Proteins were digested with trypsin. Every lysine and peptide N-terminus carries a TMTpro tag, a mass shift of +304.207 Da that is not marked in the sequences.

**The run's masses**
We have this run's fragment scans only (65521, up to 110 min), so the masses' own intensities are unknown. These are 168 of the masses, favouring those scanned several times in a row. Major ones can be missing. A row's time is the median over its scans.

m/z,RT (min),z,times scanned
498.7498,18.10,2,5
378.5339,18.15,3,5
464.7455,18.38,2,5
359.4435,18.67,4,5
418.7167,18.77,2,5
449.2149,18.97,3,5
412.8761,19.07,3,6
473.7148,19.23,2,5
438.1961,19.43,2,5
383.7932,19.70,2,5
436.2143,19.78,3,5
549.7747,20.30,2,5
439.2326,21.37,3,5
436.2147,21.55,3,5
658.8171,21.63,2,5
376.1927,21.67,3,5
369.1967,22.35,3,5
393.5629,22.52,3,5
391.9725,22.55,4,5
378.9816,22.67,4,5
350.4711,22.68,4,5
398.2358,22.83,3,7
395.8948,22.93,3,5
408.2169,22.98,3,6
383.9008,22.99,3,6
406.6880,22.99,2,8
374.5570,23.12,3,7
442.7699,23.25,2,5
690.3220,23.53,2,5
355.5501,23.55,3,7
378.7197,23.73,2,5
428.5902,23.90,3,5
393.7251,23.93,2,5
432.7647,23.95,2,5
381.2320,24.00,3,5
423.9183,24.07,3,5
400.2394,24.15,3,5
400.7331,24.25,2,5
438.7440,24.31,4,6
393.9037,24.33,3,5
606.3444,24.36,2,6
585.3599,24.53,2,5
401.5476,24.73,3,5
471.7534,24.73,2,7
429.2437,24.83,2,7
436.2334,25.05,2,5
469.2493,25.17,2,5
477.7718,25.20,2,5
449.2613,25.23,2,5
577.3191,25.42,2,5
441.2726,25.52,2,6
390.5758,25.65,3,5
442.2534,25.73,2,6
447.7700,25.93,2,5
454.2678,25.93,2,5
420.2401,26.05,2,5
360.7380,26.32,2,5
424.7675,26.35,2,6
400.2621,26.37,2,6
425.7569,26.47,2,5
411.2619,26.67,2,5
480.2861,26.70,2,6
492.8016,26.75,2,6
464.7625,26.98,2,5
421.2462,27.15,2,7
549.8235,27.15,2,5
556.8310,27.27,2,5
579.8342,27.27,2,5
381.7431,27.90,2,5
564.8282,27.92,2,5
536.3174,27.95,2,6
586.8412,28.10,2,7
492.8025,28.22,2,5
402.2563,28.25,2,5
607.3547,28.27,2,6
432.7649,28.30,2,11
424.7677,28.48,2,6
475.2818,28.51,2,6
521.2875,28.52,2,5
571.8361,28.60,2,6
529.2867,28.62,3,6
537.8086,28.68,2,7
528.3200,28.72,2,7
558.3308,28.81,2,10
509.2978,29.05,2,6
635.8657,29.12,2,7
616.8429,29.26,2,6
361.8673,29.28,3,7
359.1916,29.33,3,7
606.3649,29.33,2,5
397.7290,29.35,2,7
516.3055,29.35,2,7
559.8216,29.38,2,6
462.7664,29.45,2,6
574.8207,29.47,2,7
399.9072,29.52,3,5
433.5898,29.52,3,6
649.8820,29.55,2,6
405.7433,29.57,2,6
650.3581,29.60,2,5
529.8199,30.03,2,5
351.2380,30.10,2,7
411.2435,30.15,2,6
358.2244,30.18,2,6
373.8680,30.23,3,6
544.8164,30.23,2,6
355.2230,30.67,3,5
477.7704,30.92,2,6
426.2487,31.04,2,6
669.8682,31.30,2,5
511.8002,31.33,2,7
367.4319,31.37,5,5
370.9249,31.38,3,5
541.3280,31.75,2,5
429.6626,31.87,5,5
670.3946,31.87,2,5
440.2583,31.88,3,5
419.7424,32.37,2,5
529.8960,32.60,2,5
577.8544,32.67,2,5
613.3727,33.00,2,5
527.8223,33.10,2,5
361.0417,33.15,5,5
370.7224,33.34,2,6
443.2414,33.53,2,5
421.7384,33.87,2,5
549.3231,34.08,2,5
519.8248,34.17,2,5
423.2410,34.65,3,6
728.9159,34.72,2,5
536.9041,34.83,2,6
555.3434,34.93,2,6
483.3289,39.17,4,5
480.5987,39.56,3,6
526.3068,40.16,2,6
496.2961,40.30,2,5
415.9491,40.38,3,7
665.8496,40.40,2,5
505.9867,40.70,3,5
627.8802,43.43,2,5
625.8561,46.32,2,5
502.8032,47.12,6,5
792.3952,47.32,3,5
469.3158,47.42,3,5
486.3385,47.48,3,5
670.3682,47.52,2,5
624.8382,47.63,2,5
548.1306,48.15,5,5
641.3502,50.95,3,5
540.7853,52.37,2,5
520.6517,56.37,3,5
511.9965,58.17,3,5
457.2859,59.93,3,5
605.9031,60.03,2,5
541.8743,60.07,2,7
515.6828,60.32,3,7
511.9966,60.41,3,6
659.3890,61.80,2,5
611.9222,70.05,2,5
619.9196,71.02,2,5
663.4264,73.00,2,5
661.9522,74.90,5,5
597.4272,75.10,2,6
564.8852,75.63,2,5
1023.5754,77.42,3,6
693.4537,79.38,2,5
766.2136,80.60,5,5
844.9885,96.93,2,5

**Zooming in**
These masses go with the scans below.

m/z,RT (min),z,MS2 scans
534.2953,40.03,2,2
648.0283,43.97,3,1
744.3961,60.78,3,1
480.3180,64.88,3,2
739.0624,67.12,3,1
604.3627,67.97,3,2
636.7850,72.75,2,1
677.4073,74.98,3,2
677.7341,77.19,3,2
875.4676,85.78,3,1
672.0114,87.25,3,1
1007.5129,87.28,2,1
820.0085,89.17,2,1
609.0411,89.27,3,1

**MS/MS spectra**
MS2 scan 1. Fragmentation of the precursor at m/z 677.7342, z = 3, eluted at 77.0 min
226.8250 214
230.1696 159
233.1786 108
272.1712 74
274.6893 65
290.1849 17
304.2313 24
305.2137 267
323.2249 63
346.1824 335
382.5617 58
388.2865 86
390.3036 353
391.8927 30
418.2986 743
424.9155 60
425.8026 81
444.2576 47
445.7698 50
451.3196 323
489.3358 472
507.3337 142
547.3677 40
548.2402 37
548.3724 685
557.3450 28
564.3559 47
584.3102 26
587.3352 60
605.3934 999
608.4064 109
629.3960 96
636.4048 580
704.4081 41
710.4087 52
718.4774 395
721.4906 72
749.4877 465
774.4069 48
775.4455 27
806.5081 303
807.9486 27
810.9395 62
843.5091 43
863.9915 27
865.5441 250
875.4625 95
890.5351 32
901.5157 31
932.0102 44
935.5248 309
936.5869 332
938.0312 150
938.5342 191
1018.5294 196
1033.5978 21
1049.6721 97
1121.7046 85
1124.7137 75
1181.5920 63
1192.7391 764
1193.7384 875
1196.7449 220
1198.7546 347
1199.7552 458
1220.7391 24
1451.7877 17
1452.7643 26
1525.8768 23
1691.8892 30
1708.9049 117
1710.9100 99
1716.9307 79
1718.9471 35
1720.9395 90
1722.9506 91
Assignment: IKYPFLLSN[Deamidated]GNR - 0.98
Annotated peaks:
305.2137  whole tag
346.1824  y3
390.3036  a1
418.2986  b1
425.8026  b2 2+
507.3337  b3 2+
548.2402  y5
629.3960  b5 2+
774.4069  y7
843.5091  b9 2+
1018.5294  y9
1181.5920  y10

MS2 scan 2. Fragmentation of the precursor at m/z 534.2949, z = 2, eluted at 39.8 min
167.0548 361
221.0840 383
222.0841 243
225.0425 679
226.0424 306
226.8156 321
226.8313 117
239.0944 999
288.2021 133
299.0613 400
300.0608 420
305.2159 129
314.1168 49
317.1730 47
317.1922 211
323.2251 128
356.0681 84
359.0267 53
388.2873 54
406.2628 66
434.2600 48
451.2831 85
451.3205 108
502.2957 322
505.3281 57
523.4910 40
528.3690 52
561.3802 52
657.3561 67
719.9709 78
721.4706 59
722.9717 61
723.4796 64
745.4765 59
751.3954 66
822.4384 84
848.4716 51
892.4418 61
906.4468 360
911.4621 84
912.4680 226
Assignment: TVMDAAR - 0.45; another sequence or form - 0.55
Annotated peaks:
305.2159  whole tag
317.1922  y3
406.2628  b1
505.3281  b2
751.3954  b4
822.4384  b5

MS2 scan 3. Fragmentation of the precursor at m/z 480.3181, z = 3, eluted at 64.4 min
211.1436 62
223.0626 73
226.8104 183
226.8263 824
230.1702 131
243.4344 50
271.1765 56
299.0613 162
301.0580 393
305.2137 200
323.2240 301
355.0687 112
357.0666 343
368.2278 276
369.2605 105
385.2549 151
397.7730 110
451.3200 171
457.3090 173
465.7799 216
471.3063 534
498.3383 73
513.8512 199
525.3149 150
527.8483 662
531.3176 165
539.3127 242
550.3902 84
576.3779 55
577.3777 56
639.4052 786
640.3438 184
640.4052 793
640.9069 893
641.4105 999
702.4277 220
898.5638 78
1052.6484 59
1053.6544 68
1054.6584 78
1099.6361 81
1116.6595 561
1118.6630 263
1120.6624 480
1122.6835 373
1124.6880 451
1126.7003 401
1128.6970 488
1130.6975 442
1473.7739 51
Assignment: KGFLPIR - 0.80; another sequence or form - 0.20
Annotated peaks:
271.1765  y2-NH3
305.2137  whole tag
368.2278  y3-NH3
369.2605  b1 2+
385.2549  y3
397.7730  b2 2+
471.3063  b3 2+
498.3383  y4
527.8483  b4 2+
576.3779  b5 2+
702.4277  y6

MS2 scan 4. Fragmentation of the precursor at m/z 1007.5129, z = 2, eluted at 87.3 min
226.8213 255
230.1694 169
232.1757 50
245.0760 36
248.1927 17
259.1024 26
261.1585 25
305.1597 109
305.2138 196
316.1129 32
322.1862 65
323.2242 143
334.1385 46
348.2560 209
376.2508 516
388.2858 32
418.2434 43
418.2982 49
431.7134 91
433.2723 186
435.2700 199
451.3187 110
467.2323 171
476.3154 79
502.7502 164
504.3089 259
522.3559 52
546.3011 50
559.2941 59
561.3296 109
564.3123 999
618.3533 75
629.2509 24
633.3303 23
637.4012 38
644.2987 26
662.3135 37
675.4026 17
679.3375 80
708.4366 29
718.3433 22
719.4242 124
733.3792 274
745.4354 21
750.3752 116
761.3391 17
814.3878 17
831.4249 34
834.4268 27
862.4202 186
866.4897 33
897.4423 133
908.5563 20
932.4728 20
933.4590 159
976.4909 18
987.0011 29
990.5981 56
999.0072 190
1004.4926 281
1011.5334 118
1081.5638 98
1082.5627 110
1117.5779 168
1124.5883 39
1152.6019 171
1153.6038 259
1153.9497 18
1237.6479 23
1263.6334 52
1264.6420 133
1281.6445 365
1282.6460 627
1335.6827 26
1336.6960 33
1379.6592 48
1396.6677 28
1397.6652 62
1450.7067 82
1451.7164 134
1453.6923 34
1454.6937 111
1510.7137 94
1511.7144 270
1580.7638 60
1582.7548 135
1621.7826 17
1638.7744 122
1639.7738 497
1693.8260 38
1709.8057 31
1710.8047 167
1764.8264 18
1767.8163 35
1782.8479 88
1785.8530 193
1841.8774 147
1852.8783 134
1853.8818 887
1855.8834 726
Assignment: AGAGGDEAALFADELFR - 0.99
Annotated peaks:
245.0760  int. DE
261.1585  int. LF
305.1597  y2-NH3
305.2138  whole tag
316.1129  int. DEA
322.1862  y2
334.1385  int. FAD
348.2560  a1
376.2508  b1
418.2434  y3-NH3
433.2723  b2
435.2700  y3
476.3154  a3
504.3089  b3
546.3011  y4-H2O
561.3296  b4
564.3123  y4
618.3533  b5
662.3135  y5-NH3
679.3375  y5
718.3433  y13-H2O 2+
733.3792  b6
750.3752  y6
834.4268  a7
862.4202  b7
897.4423  y7
933.4590  b8
1004.4926  b9
1081.5638  y9
1082.5627  y9 13C
1117.5779  b10
1152.6019  y10
1263.6334  y11-H2O
1264.6420  b11
1281.6445  y11
1335.6827  b12
1336.6960  b12 13C
1396.6677  y12
1450.7067  b13
1451.7164  b13 13C
1453.6923  y13
1510.7137  y14
1638.7744  y16

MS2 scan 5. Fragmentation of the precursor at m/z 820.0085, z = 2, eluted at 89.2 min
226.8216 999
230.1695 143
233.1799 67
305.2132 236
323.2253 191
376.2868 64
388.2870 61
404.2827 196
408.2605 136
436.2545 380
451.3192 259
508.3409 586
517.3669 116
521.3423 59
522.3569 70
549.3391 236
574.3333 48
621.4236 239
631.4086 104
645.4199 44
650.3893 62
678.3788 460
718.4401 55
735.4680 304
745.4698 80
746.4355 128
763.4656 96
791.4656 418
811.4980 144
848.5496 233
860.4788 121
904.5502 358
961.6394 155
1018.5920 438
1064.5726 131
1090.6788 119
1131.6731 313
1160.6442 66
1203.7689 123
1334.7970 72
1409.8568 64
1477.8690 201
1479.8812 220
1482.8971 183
Assignment: MLELLNIGK - 0.99
Annotated peaks:
305.2132  whole tag
408.2605  a1
436.2545  b1
451.3192  y1
508.3409  y2
521.3423  a2
549.3391  b2
621.4236  y3
650.3893  a3
678.3788  b3
718.4401  y4-NH3
735.4680  y4
763.4656  a4
791.4656  b4
811.4980  prec-NH3 2+
848.5496  y5
904.5502  b5
961.6394  y6
1018.5920  b6
1090.6788  y7
1131.6731  b7
1203.7689  y8

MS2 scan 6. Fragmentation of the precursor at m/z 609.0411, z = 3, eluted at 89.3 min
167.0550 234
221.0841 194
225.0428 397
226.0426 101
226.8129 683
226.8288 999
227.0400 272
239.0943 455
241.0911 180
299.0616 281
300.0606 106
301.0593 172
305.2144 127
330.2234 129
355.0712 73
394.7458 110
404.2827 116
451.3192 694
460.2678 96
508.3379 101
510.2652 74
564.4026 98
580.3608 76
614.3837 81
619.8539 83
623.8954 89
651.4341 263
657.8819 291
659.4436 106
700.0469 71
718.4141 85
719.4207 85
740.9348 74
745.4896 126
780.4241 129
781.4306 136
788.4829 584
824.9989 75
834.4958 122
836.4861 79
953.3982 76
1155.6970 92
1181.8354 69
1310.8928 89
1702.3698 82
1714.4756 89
Assignment: QLLEMAAISLK - 0.85; another sequence or form - 0.15
Annotated peaks:
305.2144  whole tag
451.3192  y1
564.4026  y2
651.4341  y3
659.4436  b3
788.4829  b4

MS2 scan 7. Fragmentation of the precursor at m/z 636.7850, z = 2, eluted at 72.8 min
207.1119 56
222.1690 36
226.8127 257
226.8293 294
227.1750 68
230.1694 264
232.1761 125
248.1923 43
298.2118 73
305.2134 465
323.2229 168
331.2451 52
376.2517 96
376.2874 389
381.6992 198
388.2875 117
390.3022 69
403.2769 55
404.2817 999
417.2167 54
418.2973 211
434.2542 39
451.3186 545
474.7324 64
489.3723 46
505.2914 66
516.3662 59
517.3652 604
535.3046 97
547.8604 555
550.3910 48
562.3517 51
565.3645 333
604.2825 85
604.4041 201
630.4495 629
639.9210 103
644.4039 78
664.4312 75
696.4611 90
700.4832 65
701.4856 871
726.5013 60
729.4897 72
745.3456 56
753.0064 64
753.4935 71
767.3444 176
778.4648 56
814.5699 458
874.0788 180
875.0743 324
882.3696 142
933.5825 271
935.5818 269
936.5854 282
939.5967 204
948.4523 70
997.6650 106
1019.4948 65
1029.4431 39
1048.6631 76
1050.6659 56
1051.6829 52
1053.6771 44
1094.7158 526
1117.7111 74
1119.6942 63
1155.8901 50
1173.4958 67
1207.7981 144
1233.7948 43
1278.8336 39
Assignment: not identified
Several fragments fit a peptide of similar m/z: VILALPNKK, 3+, precursor 636.77. Ions: y1 451.3186, b2 517.3652, b3 630.4495, b4 701.4856, b5 814.5699, y3 997.6650, y4 1094.7158, y5 1207.7981, y6 1278.8336

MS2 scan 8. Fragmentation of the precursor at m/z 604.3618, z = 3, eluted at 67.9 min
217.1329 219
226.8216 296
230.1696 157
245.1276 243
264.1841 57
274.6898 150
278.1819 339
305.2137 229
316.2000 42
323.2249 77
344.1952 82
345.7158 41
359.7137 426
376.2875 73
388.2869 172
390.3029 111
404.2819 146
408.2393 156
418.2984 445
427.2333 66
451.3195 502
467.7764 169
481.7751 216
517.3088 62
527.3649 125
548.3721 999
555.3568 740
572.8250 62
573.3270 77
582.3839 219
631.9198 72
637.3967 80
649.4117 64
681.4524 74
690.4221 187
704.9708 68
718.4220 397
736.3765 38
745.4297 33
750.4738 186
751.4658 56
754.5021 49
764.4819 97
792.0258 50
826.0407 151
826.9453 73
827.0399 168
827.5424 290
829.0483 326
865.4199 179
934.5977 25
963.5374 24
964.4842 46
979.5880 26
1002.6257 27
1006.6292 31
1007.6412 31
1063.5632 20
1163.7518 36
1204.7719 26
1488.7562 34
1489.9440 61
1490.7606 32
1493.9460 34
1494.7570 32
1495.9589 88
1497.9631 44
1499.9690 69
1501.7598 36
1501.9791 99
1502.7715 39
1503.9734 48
Assignment: IHYPFVTTPK - 0.99
Annotated peaks:
217.1329  int. PF-CO
245.1276  int. PF
274.6898  y2 2+
278.1819  b2 2+
305.2137  whole tag
344.1952  int. PFV
359.7137  b3 2+
390.3029  a1
408.2393  b4 2+
418.2984  b1
451.3195  y1
481.7751  b5 2+
527.3649  a2
548.3721  y2
555.3568  b2
572.8250  b7-H2O 2+
573.3270  b7-H2O 2+ 13C
690.4221  a3
718.4220  b3
750.4738  y4

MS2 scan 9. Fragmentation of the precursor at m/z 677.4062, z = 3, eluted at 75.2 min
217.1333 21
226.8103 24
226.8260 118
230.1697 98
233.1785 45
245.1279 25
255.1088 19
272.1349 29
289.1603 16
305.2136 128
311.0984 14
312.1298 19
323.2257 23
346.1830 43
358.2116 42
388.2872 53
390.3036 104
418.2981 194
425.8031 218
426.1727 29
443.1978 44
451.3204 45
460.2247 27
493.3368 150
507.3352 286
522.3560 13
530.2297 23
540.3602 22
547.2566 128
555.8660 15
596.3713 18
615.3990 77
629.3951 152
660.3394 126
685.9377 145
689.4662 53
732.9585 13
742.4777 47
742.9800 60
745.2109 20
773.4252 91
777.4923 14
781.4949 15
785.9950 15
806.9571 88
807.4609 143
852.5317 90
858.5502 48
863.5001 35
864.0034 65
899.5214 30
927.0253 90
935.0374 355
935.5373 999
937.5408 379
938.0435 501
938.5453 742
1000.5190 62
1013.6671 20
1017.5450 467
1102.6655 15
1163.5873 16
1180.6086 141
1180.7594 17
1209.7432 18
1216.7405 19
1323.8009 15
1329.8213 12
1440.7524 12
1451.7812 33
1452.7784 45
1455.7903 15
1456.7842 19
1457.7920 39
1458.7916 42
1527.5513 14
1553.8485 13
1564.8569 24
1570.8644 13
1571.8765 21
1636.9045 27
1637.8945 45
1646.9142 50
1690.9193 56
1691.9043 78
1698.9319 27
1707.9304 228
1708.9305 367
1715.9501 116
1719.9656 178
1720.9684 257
Against scan 1, this peptide measures about 0.98 Da lighter. The peaks in common include scan 1's b1, b2 2+, b3 2+, b5 2+ and y3. Shifted by that mass: scan 1's y5 to 547.2566, y7 to 773.4252, y9 to 1017.5450, y10 to 1180.6086.
Assignment: IKYPFLLSNGNR - 0.99
Annotated peaks:
272.1349  y2-NH3
289.1603  y2
305.2136  whole tag
346.1830  y3
358.2116  int. PFL
390.3036  a1
418.2981  b1
425.8031  b2 2+
443.1978  y4-NH3
460.2247  y4
507.3352  b3 2+
530.2297  y5-NH3
547.2566  y5
555.8660  b4 2+
629.3951  b5 2+
660.3394  y6
685.9377  b6 2+
742.4777  b7 2+
742.9800  b7 2+ 13C
773.4252  y7
785.9950  b8 2+
806.9571  y11 2+
807.4609  y11 2+ 13C
1000.5190  y9-NH3
1013.6671  b3
1017.5450  y9
1163.5873  y10-NH3
1180.6086  y10

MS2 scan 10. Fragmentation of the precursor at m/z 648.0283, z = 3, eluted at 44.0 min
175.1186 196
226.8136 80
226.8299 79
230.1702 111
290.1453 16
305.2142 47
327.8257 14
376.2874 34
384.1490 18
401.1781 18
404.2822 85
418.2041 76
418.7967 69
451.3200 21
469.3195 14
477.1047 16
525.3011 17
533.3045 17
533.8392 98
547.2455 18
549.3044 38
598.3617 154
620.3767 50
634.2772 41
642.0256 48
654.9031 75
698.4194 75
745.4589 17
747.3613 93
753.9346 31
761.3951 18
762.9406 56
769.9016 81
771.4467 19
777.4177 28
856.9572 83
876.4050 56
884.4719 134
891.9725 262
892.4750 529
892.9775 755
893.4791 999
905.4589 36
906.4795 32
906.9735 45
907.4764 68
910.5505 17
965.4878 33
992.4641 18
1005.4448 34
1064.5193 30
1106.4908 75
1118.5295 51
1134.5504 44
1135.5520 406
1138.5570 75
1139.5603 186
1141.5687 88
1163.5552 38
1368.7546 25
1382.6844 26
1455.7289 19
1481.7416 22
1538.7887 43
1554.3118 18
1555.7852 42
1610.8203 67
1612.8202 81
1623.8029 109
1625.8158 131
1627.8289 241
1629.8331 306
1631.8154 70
Assignment: VKTEELSEQDR - 0.99
Annotated peaks:
175.1186  y1
290.1453  y2
305.2142  whole tag
376.2874  a1
401.1781  y3-NH3
404.2822  b1
418.2041  y3
418.7967  b2 2+
469.3195  b3 2+
533.8392  b4 2+
547.2455  y4
598.3617  b5 2+
634.2772  y5
642.0256  prec-H2O 3+
654.9031  b6 2+
698.4194  b7 2+
747.3613  y6
753.9346  b8-H2O 2+
761.3951  y10-NH3 2+
762.9406  b8 2+
769.9016  y10 2+
876.4050  y7
1005.4448  y8
1106.4908  y9
1538.7887  y10

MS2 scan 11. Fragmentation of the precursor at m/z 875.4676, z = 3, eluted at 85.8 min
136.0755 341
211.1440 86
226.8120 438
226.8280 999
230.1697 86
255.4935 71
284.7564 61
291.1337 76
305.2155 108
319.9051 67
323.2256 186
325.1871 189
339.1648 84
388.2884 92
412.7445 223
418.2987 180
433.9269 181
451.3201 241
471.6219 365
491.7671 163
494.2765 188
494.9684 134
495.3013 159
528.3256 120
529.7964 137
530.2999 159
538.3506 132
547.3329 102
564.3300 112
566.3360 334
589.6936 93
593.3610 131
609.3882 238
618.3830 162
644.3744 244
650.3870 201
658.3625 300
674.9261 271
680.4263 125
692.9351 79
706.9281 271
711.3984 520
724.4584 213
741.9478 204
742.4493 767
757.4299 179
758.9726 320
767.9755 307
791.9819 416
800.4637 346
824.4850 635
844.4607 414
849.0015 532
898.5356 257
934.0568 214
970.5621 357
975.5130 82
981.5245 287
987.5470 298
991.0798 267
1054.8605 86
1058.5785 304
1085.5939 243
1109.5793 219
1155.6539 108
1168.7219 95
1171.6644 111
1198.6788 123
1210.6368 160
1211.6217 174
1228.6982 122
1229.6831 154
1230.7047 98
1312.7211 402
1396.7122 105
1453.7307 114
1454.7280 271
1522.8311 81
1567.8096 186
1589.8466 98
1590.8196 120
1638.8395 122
Assignment: TASFLYALGWTQHSVGAQNIR - 0.99
Annotated peaks:
136.0755  Imm-Y
305.2155  whole tag
530.2999  y4
564.3300  b3
658.3625  y6
711.3984  b4
757.4299  y7
824.4850  b5
844.4607  y8
975.5130  b15-NH3 2+
981.5245  y9
987.5470  b6
1058.5785  b7
1109.5793  y10
1171.6644  b8
1210.6368  y11
1228.6982  b9
1396.7122  y12
1453.7307  y13

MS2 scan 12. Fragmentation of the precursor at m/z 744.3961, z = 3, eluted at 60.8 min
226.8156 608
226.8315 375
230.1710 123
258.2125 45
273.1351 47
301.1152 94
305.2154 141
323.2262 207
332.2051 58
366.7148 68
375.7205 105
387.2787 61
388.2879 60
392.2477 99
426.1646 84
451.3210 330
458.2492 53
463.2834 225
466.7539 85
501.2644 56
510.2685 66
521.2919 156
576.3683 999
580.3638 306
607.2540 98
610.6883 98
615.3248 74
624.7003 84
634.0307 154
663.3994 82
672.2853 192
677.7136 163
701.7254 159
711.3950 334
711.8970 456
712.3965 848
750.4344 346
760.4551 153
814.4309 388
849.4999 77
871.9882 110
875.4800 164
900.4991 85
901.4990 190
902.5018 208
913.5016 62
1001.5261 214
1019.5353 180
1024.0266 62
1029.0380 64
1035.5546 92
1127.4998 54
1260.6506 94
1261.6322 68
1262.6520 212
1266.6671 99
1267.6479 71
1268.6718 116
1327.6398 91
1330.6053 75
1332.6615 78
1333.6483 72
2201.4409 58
Assignment: SALPSDGSIDAVSM[Oxidation]EK - 0.99
Annotated peaks:
305.2154  whole tag
392.2477  b1
451.3210  y1
463.2834  b2
576.3683  b3
580.3638  y2
663.3994  y3-CH4SO
750.4344  y4-CH4SO
760.4551  b5
814.4309  y4
849.4999  y5-CH4SO
875.4800  b6
913.5016  y5
1001.5261  b8-H2O
1019.5353  b8

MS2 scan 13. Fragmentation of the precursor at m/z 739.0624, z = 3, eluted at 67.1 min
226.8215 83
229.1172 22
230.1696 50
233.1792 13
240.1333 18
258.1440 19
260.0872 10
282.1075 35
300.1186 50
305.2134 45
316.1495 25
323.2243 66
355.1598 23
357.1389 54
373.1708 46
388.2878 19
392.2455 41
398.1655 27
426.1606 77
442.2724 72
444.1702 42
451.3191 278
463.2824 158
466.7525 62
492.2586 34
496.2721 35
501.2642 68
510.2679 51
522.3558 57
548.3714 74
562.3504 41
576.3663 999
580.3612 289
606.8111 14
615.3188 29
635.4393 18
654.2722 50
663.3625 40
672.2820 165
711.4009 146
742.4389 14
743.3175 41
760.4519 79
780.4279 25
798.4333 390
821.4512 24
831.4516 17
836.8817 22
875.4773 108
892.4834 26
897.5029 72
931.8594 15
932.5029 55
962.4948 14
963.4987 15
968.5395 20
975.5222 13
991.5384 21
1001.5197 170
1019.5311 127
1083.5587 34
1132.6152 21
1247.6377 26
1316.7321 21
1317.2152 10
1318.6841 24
Relative to scan 12, this peptide measures about 16.00 Da lighter. Recurring here: that scan's b1, b2, b3, b5, b6, b8, y1 and y2. Shifted by that mass: that scan's y4 to 798.4333, y5 to 897.5029.
Assignment: SALPSDGSIDAVSMEK - 0.99
Annotated peaks:
229.1172  int. ID
240.1333  int. GSI-H2O
258.1440  int. GSI
260.0872  int. SDG
282.1075  int. PSD-H2O
300.1186  int. PSD
305.2134  whole tag
316.1495  int. SID
357.1389  int. PSDG
373.1708  int. DGSI
392.2455  b1
444.1702  int. PSDGS
451.3191  y1
463.2824  b2
548.3714  a3
562.3504  y2-H2O
576.3663  b3
580.3612  y2
711.4009  y3
742.4389  b5-H2O
760.4519  b5
780.4279  y4-H2O
798.4333  y4
875.4773  b6
897.5029  y5
932.5029  b7
968.5395  y6
991.5384  a8
1001.5197  b8-H2O
1019.5311  b8
1083.5587  y7
1132.6152  b9
1247.6377  b10
1318.6841  b11

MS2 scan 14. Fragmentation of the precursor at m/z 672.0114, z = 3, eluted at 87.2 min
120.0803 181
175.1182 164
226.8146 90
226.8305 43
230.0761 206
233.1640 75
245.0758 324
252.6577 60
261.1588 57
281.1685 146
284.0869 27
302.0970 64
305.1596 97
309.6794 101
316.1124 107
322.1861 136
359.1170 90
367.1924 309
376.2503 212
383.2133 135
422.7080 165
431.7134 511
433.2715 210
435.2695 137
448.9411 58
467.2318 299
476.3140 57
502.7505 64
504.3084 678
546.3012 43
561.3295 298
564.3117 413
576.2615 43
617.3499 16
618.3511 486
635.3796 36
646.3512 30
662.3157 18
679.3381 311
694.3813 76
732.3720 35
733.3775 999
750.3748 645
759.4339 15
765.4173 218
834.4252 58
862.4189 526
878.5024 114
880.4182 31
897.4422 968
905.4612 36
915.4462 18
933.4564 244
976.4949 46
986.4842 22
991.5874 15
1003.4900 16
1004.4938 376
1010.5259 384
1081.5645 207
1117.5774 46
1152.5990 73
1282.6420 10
The same neutral mass as scan 4, at another charge and at about the same time. The peaks in common include scan 4's y2, y3, y4, y5, y6, y7, y9 and y10.
Assignment: AGAGGDEAALFADELFR - 0.99
Annotated peaks:
120.0803  Imm-F
175.1182  y1
230.0761  int. GGD
233.1640  int. LF-CO
245.0758  int. DE
261.1588  int. LF
284.0869  int. GDE-H2O
302.0970  int. GDE
305.1596  y2-NH3
316.1124  int. DEA
322.1861  y2
359.1170  int. GGDE
376.2503  b1
433.2715  b2
435.2695  y3
476.3140  a3
504.3084  b3
546.3012  y4-H2O
561.3295  b4
564.3117  y4
618.3511  b5
662.3157  y5-NH3
679.3381  y5
732.3720  y6-H2O
733.3775  b6
750.3748  y6
834.4252  a7
862.4189  b7
880.4182  y7-NH3
897.4422  y7
905.4612  a8
915.4462  b8-H2O
933.4564  b8
976.4949  a9
986.4842  b9-H2O
1004.4938  b9
1010.5259  y8
1081.5645  y9
1117.5774  b10
1152.5990  y10

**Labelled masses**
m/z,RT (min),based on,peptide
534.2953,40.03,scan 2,TVMDAAR (only a guess)
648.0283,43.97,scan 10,VKTEELSEQDR
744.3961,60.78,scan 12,SALPSDGSIDAVSM[Oxidation]EK
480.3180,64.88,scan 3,KGFLPIR (uncertain)
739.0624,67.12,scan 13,SALPSDGSIDAVSMEK
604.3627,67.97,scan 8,IHYPFVTTPK
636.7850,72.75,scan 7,unassigned
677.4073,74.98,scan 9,IKYPFLLSNGNR
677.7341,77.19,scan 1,IKYPFLLSN[Deamidated]GNR
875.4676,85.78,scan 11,TASFLYALGWTQHSVGAQNIR
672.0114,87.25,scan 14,AGAGGDEAALFADELFR
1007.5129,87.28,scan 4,AGAGGDEAALFADELFR
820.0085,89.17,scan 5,MLELLNIGK
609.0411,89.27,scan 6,QLLEMAAISLK